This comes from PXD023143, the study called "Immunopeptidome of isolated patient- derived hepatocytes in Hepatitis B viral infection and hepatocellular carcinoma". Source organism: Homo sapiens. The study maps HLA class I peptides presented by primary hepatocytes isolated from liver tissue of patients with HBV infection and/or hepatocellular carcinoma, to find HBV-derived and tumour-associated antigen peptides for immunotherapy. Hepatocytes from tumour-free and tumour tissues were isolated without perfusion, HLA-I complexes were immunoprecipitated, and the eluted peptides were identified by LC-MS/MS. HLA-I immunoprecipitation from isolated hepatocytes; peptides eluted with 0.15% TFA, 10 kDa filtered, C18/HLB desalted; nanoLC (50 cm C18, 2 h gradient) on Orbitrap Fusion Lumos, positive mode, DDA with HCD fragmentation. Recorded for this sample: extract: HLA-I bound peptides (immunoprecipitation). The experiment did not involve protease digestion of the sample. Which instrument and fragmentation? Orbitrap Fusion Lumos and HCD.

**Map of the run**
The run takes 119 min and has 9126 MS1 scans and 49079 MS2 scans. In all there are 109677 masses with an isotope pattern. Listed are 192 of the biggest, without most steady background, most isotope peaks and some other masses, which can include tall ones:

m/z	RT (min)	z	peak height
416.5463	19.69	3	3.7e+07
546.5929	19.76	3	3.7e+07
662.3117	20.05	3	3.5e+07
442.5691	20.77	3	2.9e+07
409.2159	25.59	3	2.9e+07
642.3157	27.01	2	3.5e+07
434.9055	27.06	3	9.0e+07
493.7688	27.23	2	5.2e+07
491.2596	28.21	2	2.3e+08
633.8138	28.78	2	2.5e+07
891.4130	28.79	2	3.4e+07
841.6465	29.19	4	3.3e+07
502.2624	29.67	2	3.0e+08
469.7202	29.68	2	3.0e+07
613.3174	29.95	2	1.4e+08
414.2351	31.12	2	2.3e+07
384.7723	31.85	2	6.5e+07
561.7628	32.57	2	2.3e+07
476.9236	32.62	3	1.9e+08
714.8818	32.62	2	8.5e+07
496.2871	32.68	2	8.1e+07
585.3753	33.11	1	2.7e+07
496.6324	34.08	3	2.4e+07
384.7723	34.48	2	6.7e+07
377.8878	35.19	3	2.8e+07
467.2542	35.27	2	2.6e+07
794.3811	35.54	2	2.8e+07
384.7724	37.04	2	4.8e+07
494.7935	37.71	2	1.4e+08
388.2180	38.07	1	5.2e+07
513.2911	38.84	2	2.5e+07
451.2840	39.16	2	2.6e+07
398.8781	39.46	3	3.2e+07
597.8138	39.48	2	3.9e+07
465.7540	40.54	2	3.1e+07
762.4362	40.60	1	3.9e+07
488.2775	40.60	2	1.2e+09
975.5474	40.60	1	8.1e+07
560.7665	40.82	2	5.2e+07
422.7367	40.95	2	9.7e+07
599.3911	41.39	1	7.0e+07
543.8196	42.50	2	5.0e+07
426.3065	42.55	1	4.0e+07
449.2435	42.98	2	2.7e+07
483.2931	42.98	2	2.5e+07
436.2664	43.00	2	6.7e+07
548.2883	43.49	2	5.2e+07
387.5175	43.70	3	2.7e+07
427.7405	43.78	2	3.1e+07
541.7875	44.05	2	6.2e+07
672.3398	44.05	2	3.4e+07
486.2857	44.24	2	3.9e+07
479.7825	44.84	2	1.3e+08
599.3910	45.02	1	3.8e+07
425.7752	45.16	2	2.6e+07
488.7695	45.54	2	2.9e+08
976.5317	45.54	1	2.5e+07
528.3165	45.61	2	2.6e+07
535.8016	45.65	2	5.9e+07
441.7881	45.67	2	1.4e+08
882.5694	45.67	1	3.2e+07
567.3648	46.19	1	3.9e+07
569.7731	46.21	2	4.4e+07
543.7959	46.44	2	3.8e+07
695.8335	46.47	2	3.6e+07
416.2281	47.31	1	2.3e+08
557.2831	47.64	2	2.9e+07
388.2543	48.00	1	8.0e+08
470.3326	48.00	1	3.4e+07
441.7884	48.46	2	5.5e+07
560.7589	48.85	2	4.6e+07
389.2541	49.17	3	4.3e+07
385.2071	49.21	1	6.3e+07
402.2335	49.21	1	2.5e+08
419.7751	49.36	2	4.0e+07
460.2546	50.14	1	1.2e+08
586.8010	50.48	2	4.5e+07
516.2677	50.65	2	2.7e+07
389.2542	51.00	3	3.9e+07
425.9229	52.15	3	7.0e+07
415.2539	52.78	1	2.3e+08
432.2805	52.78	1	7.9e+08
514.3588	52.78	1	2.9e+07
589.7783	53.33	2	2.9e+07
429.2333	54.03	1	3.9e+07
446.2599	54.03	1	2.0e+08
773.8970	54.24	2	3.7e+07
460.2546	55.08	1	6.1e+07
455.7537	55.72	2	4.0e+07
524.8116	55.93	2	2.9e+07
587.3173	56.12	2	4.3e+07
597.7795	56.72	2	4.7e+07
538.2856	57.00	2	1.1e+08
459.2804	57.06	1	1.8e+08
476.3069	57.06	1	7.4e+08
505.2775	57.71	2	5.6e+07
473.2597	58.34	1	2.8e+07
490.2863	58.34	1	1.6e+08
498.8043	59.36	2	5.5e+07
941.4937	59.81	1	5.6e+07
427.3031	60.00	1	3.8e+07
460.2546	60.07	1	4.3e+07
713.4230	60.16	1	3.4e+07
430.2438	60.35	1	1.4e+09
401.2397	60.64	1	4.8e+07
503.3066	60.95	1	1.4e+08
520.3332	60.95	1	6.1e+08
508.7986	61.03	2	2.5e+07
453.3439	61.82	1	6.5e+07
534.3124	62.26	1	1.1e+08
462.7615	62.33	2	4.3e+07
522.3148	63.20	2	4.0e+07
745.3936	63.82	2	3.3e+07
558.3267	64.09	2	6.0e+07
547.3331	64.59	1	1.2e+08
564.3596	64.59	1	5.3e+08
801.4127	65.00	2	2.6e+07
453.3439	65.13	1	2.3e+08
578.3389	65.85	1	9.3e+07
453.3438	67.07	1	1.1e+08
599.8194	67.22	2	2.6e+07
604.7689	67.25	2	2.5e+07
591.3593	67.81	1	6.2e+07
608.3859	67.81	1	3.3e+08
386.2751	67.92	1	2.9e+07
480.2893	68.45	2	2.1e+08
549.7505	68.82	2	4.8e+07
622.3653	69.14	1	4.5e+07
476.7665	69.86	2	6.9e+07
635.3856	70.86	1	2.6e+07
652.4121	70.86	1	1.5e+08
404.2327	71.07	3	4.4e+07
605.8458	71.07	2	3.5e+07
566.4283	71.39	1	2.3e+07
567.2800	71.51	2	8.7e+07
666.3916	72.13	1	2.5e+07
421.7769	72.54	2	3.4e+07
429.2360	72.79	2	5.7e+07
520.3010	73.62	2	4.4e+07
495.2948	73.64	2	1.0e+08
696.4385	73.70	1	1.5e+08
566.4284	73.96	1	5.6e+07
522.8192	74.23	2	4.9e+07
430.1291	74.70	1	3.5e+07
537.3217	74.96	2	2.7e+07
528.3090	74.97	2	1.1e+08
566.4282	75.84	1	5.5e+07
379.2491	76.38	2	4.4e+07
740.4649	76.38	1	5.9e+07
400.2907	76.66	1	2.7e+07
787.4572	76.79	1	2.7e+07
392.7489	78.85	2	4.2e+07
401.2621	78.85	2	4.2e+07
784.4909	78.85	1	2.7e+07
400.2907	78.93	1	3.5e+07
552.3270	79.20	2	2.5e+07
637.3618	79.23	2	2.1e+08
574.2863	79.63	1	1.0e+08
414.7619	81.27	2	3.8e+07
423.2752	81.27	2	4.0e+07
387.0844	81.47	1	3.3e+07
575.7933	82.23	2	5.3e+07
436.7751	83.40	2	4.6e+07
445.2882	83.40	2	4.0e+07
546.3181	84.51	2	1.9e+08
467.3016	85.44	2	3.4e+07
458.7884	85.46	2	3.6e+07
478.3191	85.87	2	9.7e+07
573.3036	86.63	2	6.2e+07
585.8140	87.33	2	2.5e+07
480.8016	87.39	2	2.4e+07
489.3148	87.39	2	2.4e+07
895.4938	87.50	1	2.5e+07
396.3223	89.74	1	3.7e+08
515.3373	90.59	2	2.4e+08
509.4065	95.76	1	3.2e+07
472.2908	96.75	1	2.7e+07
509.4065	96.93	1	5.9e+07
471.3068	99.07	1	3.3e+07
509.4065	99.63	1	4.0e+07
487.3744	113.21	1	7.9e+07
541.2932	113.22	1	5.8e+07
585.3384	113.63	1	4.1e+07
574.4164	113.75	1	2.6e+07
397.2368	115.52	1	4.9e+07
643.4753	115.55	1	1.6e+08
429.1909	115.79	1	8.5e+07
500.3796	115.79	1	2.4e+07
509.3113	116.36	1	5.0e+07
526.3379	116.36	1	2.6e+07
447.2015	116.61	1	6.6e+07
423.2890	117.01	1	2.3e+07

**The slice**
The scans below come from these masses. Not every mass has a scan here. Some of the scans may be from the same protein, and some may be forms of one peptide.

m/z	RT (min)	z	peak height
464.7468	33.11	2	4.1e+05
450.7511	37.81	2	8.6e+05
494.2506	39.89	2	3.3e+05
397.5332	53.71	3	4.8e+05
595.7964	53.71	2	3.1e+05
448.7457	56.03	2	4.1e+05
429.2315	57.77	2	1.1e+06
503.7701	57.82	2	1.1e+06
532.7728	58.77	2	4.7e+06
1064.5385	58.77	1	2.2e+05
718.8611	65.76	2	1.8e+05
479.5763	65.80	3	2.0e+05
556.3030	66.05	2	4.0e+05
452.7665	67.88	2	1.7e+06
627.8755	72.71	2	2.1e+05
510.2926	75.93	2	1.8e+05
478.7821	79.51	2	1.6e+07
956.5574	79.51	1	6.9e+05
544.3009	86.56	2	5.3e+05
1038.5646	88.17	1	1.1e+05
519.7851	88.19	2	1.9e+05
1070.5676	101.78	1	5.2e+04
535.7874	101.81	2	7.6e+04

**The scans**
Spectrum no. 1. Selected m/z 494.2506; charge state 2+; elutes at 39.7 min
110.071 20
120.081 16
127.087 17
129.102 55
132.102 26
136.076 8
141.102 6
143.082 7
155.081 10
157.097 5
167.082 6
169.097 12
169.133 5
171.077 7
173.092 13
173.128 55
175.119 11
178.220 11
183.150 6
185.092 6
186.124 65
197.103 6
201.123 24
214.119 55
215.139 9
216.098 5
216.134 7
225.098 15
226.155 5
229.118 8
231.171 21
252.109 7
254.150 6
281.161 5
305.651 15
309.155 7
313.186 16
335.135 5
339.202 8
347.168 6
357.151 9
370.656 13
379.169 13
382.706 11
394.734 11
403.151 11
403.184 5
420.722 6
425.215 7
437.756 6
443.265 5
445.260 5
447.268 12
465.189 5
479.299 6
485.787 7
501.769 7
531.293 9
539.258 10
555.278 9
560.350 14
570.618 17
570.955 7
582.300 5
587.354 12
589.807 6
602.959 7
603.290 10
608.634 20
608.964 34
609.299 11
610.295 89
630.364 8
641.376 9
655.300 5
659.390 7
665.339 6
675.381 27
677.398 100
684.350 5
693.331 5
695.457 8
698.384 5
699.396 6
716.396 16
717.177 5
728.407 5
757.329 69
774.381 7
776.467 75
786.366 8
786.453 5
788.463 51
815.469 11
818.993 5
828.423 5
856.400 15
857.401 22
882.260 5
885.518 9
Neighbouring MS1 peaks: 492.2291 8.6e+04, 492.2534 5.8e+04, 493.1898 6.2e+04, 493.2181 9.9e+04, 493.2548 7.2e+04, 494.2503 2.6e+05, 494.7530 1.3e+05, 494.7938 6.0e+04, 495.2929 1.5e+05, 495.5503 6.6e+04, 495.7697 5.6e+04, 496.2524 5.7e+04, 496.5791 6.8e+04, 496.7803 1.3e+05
Matched peaks:
610.295  b6
757.329  b7
132.102  y1
231.171  y2
110.071  immonium H
225.098  b2
305.651  b6 2+
856.400  b8
370.656  b7-NH3 2+
379.169  b7 2+
539.258  b5
425.215  b4
197.103  a2
693.331  b7-CH4SO
582.300  a6
Possible identities:
- SHVTNAM[Oxidation]VL - 99%
Protein: 7-dehydrocholesterol reductase (DHCR7, Q9UBM7)

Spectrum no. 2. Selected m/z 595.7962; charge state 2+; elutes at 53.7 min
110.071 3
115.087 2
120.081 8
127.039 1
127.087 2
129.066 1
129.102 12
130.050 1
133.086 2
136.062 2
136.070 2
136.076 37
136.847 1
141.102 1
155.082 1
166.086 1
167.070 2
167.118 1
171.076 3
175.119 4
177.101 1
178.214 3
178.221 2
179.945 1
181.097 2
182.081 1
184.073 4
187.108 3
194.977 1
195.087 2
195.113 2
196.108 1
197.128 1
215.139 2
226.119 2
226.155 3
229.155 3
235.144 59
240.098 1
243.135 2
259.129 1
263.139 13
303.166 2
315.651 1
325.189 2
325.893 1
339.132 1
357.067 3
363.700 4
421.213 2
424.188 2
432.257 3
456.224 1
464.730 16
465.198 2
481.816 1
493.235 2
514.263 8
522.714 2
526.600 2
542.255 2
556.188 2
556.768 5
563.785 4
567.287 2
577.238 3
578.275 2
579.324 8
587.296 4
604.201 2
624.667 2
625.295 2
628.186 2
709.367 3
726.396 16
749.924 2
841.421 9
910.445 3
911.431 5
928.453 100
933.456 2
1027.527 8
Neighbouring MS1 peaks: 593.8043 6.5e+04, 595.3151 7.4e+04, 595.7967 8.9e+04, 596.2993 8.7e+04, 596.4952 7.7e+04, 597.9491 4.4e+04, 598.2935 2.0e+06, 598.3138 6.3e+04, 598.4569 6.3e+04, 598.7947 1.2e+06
Matched peaks:
928.453  y7
235.144  a2
136.076  immonium Y
726.396  y5
464.730  y7 2+
263.139  b2
841.421  y6
120.081  immonium F
579.324  y4
514.263  y8 2+
1027.527  y8
911.431  y7-NH3
363.700  y5 2+
175.119  y1
432.257  y3
910.445  y7-H2O
187.108  internal VS
709.367  y5-NH3
465.198  b4
421.213  y6 2+
Possible identities:
- YVSDFFKER - 99%
Protein: Phospholipid phosphatase 1 (PLPP1, O14494)

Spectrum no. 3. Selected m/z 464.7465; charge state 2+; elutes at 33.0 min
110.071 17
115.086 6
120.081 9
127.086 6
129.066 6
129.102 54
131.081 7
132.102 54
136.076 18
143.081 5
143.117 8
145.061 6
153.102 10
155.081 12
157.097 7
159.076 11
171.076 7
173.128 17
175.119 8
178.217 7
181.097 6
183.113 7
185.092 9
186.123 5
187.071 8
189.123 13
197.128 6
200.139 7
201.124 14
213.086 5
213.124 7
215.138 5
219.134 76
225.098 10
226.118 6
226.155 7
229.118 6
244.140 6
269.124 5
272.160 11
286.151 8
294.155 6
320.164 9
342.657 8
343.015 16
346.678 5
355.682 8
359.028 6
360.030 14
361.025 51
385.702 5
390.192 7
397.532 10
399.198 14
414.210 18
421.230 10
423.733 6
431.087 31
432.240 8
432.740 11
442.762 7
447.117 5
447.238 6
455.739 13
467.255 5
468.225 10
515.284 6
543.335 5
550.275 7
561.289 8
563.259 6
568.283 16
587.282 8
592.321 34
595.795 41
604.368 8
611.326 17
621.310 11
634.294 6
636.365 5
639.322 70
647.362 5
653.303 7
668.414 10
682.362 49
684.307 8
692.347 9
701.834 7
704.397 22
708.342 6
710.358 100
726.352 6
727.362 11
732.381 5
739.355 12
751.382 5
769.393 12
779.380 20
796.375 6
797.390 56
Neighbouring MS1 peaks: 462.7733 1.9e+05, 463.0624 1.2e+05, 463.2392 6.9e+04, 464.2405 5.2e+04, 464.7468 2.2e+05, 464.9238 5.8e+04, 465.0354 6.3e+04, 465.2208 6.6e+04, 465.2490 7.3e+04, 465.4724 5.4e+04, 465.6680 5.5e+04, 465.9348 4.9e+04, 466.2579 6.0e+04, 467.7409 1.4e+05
Matched peaks:
710.358  b7
219.134  y2
639.322  b6
797.390  b8
132.102  y1
682.362  a7
779.380  b8-H2O
414.210  b3
611.326  a6
568.283  b5
399.198  b8 2+
201.124  y2-H2O
455.739  prec-H2O 2+
769.393  a8
621.310  b6-H2O
272.160  y3-H2O
692.347  b7-H2O
320.164  b6 2+
355.682  b7 2+
286.151  b2
550.275  b5-H2O
390.192  b8-H2O 2+
515.284  y6
226.118  internal PGA
346.678  b7-H2O 2+
269.124  b2-NH3
Possible identities:
- ERQPGAASL - 99%
Protein: Protein FAM83H (FAM83H, Q6ZRV2)

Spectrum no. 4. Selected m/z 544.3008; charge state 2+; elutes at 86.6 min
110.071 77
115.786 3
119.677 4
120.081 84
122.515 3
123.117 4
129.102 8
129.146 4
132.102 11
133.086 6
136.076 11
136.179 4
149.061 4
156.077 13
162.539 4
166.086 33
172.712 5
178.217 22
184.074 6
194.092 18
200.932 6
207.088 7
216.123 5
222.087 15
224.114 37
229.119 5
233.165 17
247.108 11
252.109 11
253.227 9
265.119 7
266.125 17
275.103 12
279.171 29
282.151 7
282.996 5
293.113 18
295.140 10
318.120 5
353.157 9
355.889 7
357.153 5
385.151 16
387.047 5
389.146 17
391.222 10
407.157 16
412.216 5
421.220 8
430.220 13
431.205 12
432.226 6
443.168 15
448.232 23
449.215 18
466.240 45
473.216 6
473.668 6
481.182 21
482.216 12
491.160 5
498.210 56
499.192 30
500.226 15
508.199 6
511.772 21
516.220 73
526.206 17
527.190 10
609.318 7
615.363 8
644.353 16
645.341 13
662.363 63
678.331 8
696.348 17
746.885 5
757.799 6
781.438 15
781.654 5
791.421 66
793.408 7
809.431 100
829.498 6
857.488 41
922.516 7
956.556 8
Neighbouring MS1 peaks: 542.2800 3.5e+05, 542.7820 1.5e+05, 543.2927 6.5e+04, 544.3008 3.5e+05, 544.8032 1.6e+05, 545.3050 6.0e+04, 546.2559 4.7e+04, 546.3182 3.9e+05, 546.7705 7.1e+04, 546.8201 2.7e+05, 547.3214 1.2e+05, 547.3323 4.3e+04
Matched peaks:
809.431  b7
120.081  immonium F
110.071  immonium H
791.421  b7-H2O
662.363  b6
466.240  b4
166.086  y1
279.171  y2
448.232  b4-H2O
449.215  b4-NH3
266.125  b2
644.353  b6-H2O
781.438  a7
645.341  b6-NH3
353.157  b3
922.516  b8
282.151  b5 2+
Possible identities:
- QHSIPVFIF - 99%
Protein: Cytosolic 5'-nucleotidase 3A (NT5C3A, Q9H0P0)

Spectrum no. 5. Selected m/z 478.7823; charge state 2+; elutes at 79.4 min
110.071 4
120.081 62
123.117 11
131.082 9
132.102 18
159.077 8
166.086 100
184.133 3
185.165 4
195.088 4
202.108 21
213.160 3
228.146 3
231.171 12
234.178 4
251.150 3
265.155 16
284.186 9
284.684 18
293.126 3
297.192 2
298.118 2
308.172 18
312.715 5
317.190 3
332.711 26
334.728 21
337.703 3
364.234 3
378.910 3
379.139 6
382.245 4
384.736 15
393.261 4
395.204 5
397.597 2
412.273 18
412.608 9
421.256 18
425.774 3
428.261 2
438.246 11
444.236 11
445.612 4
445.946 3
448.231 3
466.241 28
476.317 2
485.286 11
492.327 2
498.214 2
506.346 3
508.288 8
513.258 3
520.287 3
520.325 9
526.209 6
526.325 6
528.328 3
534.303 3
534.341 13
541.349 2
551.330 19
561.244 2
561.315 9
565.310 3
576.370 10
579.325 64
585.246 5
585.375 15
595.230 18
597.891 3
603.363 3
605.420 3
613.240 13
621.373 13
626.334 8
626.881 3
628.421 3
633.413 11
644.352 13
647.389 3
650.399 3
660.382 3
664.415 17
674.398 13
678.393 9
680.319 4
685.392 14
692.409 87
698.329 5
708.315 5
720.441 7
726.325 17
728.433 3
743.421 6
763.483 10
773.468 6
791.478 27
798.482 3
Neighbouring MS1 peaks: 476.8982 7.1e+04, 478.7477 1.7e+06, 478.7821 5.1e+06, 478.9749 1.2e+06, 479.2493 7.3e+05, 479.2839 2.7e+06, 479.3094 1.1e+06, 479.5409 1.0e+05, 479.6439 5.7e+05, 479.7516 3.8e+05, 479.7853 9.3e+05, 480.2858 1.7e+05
Matched peaks:
166.086  y1
692.409  b7
579.325  b6
120.081  immonium F
466.241  b5
791.478  b8
551.330  a6
308.172  internal LGH
421.256  internal LGHI
664.415  a7
265.155  y2
674.398  b7-H2O
438.246  a5
763.483  a8
561.315  b6-H2O
131.082  a2
159.077  b2
773.468  b8-H2O
395.204  internal SLGH
185.165  internal LV-CO
195.088  internal GH
110.071  immonium H
251.150  internal HI
337.703  b7-H2O 2+
448.231  b5-H2O
364.234  internal HIL
213.160  internal LV
798.482  y7
Possible identities:
- ASLGHILVF - 90%
- QHVTLIVF - 5%
The fragments do not clearly separate these candidates.
Protein: Phospholemman (FXYD1, O00168)

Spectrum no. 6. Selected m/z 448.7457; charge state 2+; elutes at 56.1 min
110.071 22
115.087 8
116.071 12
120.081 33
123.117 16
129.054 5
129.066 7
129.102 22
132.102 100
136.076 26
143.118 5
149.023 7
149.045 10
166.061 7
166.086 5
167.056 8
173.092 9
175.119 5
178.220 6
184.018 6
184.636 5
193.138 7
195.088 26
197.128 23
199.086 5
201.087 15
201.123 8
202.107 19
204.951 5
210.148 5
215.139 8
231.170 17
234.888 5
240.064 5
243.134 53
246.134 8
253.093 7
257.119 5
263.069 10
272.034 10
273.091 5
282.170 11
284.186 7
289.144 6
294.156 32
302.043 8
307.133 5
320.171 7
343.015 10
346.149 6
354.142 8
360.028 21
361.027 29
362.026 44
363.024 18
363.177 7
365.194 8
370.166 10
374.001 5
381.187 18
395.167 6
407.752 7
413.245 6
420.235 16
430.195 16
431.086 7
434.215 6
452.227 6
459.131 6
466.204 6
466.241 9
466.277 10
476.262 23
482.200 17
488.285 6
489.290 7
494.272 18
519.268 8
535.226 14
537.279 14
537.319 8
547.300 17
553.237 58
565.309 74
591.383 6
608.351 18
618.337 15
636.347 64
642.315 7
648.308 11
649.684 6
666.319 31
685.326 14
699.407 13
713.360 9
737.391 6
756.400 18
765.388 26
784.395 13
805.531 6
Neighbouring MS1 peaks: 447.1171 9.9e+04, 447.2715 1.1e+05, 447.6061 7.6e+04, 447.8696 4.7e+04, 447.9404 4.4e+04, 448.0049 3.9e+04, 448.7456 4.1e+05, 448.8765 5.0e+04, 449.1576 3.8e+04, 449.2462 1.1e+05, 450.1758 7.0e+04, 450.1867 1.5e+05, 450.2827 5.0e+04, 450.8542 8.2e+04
Matched peaks:
132.102  y1
565.309  b6
636.347  b7
243.134  y2-H2O
294.156  b3
765.388  b8
195.088  b2
476.262  b5-H2O
110.071  immonium H
494.272  b5
608.351  a7
381.187  b4
547.300  b6-H2O
420.235  y8 2+
618.337  b7-H2O
466.277  a5
363.177  b4-H2O
737.391  a8
Possible identities:
- GHVSLAAEL - 99%
Protein: E3 SUMO-protein ligase RanBP2 (RANBP2, P49792)

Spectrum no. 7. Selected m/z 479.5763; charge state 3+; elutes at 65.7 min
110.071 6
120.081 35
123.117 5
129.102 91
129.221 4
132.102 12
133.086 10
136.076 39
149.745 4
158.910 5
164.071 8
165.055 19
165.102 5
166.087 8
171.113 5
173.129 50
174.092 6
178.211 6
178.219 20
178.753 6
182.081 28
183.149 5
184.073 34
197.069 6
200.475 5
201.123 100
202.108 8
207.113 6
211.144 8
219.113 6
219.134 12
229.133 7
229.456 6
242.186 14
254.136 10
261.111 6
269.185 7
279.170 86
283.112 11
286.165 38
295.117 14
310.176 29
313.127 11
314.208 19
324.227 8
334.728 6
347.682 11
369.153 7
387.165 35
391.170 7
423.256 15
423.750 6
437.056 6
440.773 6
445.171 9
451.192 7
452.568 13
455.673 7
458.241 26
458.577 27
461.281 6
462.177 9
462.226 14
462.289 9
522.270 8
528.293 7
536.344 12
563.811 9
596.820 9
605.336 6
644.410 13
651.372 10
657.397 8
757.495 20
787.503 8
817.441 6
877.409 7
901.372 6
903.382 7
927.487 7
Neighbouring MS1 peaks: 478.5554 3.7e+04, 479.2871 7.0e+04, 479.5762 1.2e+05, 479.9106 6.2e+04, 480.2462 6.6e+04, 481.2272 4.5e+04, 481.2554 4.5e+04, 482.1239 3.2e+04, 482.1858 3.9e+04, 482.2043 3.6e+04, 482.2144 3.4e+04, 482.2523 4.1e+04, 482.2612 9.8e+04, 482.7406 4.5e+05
Matched peaks:
136.076  immonium Y
120.081  immonium F
310.176  y2
182.081  y1
458.577  prec-CH4SO 3+ 13C
458.241  prec-CH4SO 3+
423.256  y3
536.344  y4
283.112  a2
651.372  y5
563.811  y9 2+
164.071  y1-H2O
927.487  y7
528.293  y8 2+
451.192  b7 2+
901.372  b7
Possible identities:
- M[Oxidation]YAKEFDLLKY - 99%
Protein: Flavin-containing monooxygenase 5 (FMO5, P49326)

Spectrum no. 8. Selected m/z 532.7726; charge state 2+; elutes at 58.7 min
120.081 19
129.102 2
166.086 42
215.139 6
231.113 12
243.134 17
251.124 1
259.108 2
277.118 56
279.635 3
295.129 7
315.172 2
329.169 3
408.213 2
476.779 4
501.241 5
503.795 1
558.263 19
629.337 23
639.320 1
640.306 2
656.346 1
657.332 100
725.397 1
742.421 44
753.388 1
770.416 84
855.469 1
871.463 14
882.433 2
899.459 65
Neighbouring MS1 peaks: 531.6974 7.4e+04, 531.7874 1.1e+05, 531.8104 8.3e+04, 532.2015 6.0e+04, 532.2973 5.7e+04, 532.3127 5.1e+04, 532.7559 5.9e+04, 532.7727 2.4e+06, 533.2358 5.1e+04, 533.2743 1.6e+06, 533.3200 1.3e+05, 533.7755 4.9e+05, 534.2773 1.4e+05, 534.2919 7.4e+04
Matched peaks:
657.332  b6
770.416  b7
899.459  b8
277.118  y2-H2O
742.421  a7
166.086  y1
629.337  a6
120.081  immonium F
558.263  b5
243.134  internal IE
871.463  a8
295.129  y2
215.139  internal IE-CO
501.241  b4
279.635  b5 2+
329.169  b6 2+
640.306  b6-NH3
882.433  b8-NH3
408.213  y3
251.124  b4 2+
639.320  b6-H2O
753.388  b7-NH3
Possible identities:
- RTNEGVIEF - 99%
Protein: Serine/arginine-rich splicing factor 6 (SRSF6, Q13247)

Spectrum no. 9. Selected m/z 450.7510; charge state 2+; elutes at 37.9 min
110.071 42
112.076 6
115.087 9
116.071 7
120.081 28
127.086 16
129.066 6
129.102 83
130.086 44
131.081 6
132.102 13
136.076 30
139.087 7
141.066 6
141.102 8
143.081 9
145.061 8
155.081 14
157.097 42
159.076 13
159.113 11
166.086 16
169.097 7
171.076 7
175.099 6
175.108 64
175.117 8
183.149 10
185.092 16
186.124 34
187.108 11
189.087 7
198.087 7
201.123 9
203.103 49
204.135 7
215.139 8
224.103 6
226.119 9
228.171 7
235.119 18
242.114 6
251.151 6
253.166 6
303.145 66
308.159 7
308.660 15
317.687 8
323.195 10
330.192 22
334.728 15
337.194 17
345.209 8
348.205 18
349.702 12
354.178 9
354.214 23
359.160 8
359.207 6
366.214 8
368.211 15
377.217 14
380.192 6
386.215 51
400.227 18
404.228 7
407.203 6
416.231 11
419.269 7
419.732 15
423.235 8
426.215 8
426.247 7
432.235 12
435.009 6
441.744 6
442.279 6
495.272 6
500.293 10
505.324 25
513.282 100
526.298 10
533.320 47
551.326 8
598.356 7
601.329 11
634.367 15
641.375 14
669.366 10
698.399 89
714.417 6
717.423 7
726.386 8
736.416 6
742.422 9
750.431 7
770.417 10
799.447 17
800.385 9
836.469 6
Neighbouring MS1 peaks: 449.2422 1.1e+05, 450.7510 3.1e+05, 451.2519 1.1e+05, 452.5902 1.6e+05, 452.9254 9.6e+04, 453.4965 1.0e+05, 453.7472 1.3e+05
Matched peaks:
513.282  y4
698.399  y6
303.145  y2
175.108  a2
203.103  b2
110.071  immonium H
120.081  immonium F
348.205  internal PLH
400.227  y7 2+
799.447  y7
185.092  b2-H2O
166.086  y1
368.211  b7 2+
641.375  y5
349.702  y6 2+
416.231  y3
598.356  b6
495.272  y4-H2O
242.114  b3-H2O
359.207  b7-H2O 2+
441.744  prec-H2O 2+
Possible identities:
- TTGKPLHF - 99%
Protein: Peptidyl-prolyl cis-trans isomerase D (PPID, Q08752)

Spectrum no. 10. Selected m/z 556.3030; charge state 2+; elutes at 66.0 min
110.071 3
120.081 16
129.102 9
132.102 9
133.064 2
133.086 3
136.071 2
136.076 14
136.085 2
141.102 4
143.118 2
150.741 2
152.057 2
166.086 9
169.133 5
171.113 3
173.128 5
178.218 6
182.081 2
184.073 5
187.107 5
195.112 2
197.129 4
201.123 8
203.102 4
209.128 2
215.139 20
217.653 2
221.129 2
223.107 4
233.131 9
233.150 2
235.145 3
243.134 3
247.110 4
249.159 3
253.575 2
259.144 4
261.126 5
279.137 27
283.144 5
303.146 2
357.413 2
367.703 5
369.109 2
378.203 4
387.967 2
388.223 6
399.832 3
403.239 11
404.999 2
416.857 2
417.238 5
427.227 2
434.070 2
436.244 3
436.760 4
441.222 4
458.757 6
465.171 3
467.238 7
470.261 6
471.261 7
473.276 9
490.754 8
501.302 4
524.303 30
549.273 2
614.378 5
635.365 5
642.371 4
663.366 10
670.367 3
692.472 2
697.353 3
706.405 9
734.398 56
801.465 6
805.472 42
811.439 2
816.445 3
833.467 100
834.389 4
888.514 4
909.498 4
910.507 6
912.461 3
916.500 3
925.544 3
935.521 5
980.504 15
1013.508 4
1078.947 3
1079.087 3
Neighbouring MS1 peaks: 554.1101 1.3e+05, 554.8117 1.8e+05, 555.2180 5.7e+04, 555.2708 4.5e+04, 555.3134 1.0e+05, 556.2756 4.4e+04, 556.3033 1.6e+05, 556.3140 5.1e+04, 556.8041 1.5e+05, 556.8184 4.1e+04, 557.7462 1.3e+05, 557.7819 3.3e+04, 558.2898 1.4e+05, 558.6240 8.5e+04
Matched peaks:
833.467  b7
734.398  b6
805.472  a7
524.303  prec-CH4SO 2+
279.137  y2
215.139  y2-CH4SO
120.081  immonium F
980.504  b8
136.076  immonium Y
663.366  b5
706.405  a6
132.102  y1
490.754  b8 2+
467.238  b3
801.465  y7
261.126  y2-H2O
169.133  internal PV-CO
417.238  b7 2+
367.703  b6 2+
635.365  a5
283.144  a2
378.203  y3
247.110  internal VM[Oxidation]
197.129  internal PV
171.113  internal VA
816.445  b7-NH3
916.500  b8-CH4SO
143.118  internal VA-CO
Possible identities:
- FYRPVAVM[Oxidation]L - 99%
Protein: Transmembrane protein 47 (TMEM47, Q9BQJ4)

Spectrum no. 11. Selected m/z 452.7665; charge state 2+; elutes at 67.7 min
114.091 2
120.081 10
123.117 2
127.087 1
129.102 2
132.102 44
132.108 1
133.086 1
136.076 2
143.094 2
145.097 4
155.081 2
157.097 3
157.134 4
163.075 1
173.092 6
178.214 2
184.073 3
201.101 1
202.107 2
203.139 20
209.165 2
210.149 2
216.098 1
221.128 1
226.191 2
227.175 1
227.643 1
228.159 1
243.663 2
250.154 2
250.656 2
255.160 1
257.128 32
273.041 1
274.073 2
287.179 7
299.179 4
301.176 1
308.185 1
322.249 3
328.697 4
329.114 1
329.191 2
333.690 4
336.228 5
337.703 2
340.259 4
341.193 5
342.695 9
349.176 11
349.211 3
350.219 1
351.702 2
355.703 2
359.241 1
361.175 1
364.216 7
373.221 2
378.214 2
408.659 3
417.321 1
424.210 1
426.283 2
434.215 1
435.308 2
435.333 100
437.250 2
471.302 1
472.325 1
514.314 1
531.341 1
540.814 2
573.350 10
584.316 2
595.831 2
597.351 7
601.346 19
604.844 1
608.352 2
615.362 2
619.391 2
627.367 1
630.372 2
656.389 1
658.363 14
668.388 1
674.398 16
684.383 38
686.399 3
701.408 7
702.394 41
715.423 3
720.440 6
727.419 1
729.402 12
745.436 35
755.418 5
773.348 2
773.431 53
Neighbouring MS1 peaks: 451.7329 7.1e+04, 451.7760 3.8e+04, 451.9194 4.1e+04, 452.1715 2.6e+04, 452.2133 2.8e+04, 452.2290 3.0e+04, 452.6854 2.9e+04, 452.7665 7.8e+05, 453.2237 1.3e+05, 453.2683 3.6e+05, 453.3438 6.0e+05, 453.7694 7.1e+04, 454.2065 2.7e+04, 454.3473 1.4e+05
Matched peaks:
773.431  b7
132.102  y1
702.394  b6
684.383  b6-H2O
745.436  a7
203.139  y2
674.398  a6
120.081  immonium F
342.695  b6-H2O 2+
720.440  y6
755.418  b7-H2O
686.399  internal PTFLRA
157.097  a2
378.214  b7-H2O 2+
619.391  y5
351.702  b6 2+
114.091  y1-H2O
615.362  internal PTFLR
359.241  y3
472.325  y4
Possible identities:
- SPTFLRAL - 65%
- VRGIFEAL - 10%
- something else - 25%
The fragments do not clearly separate these candidates.
Protein: Eukaryotic translation initiation factor 4 gamma 3 (EIF4G3, O43432), if the peptide is right

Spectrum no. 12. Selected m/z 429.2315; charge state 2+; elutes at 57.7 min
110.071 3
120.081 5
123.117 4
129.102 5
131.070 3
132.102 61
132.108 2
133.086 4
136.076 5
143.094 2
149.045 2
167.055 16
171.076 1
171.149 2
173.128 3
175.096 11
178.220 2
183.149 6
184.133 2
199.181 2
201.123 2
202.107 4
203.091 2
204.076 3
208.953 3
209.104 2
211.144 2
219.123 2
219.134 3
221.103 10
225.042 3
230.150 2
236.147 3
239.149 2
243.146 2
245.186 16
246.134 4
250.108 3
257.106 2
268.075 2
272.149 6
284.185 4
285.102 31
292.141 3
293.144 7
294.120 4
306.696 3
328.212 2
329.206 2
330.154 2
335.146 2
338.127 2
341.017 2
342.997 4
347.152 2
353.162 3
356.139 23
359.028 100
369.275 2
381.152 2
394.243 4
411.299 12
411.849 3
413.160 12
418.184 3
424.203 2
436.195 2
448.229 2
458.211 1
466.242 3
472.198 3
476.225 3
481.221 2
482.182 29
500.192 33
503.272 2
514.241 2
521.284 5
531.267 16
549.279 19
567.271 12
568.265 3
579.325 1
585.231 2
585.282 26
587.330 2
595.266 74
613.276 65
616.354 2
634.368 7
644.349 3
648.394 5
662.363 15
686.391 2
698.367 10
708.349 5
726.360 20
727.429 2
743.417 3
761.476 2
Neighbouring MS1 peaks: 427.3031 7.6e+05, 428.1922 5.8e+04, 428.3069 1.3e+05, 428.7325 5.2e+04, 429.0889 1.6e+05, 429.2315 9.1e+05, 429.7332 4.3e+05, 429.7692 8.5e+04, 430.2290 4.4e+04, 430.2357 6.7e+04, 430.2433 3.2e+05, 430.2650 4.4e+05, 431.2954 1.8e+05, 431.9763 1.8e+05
Matched peaks:
595.266  b6-H2O
613.276  b6
132.102  y1
500.192  b5
285.102  b2
482.182  b5-H2O
585.282  a6
356.139  b3
726.360  b7
549.279  b6-CH4SO
245.186  y2
662.363  b7-CH4SO
413.160  b4
221.103  b2-CH4SO
698.367  a7
708.349  b7-H2O
292.141  b3-CH4SO
110.071  immonium H
472.198  a5
173.128  internal SL-CO
436.195  b5-CH4SO
338.127  b3-H2O
201.123  internal SL
209.104  internal HA
257.106  a2
Possible identities:
- M[Oxidation]HAGSLLL - 99%
Protein: E3 SUMO-protein ligase RanBP2 (RANBP2, P49792) (or a close relative)

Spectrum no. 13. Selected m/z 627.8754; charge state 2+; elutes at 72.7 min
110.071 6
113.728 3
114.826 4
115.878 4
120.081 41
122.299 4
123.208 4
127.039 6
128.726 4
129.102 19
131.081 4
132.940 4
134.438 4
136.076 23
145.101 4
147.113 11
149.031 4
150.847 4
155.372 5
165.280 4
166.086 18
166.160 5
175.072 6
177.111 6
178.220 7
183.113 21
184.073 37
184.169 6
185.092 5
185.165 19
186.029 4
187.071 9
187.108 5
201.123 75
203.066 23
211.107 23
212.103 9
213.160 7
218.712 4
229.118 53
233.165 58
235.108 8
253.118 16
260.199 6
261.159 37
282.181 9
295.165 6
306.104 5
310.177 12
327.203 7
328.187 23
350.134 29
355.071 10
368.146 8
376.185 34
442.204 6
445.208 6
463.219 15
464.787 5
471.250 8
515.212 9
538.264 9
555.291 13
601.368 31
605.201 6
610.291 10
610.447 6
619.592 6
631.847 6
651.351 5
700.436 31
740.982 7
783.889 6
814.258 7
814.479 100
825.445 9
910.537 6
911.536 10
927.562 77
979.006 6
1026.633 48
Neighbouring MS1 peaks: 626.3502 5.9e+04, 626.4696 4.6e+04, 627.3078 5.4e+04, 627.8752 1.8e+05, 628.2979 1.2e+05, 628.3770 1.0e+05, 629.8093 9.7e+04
Matched peaks:
814.479  y7
927.562  y8
201.123  a2
229.118  b2
1026.633  y9
700.436  y6
601.368  y5
328.187  b3
211.107  b2-H2O
129.102  y1-H2O
185.165  internal VI-CO
310.177  b3-H2O
147.113  y1
327.203  internal VIN
213.160  internal VI
910.537  y8-NH3
442.204  internal NVNN
260.199  y2
Possible identities:
- EVVINVNNILK - 99%
Protein: Nuclear pore complex protein Nup133 (NUP133, Q8WUM0)

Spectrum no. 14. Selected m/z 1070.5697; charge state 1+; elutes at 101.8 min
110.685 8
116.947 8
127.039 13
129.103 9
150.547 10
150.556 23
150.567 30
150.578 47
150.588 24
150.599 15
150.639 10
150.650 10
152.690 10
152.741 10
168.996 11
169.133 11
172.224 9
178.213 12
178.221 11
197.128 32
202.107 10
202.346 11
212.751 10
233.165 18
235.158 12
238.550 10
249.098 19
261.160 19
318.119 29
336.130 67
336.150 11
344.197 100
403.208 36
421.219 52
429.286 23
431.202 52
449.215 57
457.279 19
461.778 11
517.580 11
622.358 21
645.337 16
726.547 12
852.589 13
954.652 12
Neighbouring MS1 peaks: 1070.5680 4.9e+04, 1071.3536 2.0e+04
Against scan 4, this peptide measures about 17.02 Da lighter. Moved by the same mass: scan 4's b2 to 249.098, b3 to 336.130, b4 to 449.215, b6 to 645.337.
Matched peaks:
344.197  internal PVF
336.130  b3
449.215  b4
421.219  a4
431.202  b4-H2O
622.358  y5
457.279  internal IPVF
249.098  b2
261.160  y2-H2O
645.337  b6
Possible identities:
- [Gln->pyro-Glu]-QHSIPVFIF - 98%
Protein: Cytosolic 5'-nucleotidase 3A (NT5C3A, Q9H0P0)

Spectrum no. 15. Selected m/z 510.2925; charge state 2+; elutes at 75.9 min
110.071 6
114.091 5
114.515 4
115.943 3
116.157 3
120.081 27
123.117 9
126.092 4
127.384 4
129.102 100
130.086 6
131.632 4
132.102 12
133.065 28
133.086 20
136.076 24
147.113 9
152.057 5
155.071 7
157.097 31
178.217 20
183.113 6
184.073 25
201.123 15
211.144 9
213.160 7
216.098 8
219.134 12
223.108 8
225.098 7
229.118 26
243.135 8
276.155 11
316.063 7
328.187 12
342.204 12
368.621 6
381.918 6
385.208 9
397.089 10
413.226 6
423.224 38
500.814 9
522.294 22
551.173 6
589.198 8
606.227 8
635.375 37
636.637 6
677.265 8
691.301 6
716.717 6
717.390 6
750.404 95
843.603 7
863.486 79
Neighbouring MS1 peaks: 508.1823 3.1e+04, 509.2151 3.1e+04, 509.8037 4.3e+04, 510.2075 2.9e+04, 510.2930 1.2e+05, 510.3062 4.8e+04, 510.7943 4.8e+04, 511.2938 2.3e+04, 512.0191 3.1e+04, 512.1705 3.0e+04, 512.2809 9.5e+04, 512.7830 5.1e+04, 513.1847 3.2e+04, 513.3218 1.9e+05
Matched peaks:
129.102  a2
750.404  y6
863.486  y7
423.224  y3
635.375  y5
157.097  b2
120.081  immonium F
229.118  internal ID
522.294  y4
201.123  internal ID-CO
328.187  internal VID
342.204  internal IDL
276.155  y2
385.208  b4
147.113  y1
213.160  internal VI
130.086  y1-NH3
Possible identities:
- GVIDLVFEK - 99%
Protein: Eukaryotic translation initiation factor 4 gamma 3 (EIF4G3, O43432)

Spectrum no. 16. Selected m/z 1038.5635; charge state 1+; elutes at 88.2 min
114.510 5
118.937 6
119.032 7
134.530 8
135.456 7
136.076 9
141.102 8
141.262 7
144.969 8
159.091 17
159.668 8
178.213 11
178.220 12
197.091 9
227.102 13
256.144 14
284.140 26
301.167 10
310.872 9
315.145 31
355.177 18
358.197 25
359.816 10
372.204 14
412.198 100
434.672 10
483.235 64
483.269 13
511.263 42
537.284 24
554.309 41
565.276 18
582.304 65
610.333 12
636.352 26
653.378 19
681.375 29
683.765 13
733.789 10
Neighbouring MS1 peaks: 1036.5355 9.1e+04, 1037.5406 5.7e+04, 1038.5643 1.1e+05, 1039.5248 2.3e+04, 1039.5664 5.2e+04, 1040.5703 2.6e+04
Matched peaks:
412.198  internal PWQ
582.304  b5
483.235  b4
511.263  internal PWQV
554.309  a5
681.375  b6
358.197  y3
653.378  a6
355.177  b3
565.276  b5-NH3
159.091  immonium W
610.333  internal PWQVV
141.102  a2
Possible identities:
- APWQVVPEL - 98%
Protein: Transmembrane channel-like protein 8 (TMC8, Q8IU68)

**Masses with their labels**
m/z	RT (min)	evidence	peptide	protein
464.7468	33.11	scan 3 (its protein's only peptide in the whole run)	ERQPGAASL	FAM83H (rests on one peptide)
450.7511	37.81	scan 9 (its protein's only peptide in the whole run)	TTGKPLHF	PPID (rests on one peptide)
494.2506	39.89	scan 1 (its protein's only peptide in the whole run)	SHVTNAM[Oxidation]VL	DHCR7 (rests on one peptide)
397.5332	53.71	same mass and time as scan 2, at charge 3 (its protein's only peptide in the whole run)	YVSDFFKER	PLPP1 (rests on one peptide)
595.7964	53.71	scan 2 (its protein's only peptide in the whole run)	YVSDFFKER	PLPP1 (rests on one peptide)
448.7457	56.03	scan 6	GHVSLAAEL	RANBP2
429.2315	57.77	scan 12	M[Oxidation]HAGSLLL	RANBP2 (or a close relative)
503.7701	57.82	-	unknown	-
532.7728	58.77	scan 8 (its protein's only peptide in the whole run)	RTNEGVIEF	SRSF6 (rests on one peptide)
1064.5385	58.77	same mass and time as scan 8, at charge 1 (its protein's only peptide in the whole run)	RTNEGVIEF	SRSF6 (rests on one peptide)
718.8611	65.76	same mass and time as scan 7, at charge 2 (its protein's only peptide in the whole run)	M[Oxidation]YAKEFDLLKY	FMO5 (rests on one peptide)
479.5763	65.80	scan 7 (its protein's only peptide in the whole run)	M[Oxidation]YAKEFDLLKY	FMO5 (rests on one peptide)
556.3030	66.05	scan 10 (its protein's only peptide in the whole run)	FYRPVAVM[Oxidation]L	TMEM47 (rests on one peptide)
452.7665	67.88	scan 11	SPTFLRAL (uncertain)	EIF4G3, if the peptide is right
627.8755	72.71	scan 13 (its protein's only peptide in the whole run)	EVVINVNNILK	NUP133 (rests on one peptide)
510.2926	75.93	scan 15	GVIDLVFEK	EIF4G3
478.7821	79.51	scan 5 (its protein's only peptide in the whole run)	ASLGHILVF	FXYD1 (rests on one peptide)
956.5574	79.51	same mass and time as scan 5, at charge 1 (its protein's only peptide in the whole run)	ASLGHILVF	FXYD1 (rests on one peptide)
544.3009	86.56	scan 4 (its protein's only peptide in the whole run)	QHSIPVFIF	NT5C3A (rests on one peptide)
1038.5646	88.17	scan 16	APWQVVPEL	TMC8
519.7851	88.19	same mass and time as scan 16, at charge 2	APWQVVPEL	TMC8
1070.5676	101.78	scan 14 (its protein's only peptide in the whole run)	[Gln->pyro-Glu]-QHSIPVFIF	NT5C3A (rests on one peptide)
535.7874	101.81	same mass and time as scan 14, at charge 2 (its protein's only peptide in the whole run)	[Gln->pyro-Glu]-QHSIPVFIF	NT5C3A (rests on one peptide)

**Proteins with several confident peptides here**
- Scans 6 and 12: 2 peptides of E3 SUMO-protein ligase RanBP2 (RANBP2, P49792). These scans cover residues 291-298 and 3050-3058 of its 3224 residues. 1 of the peptides could also come from a close relative.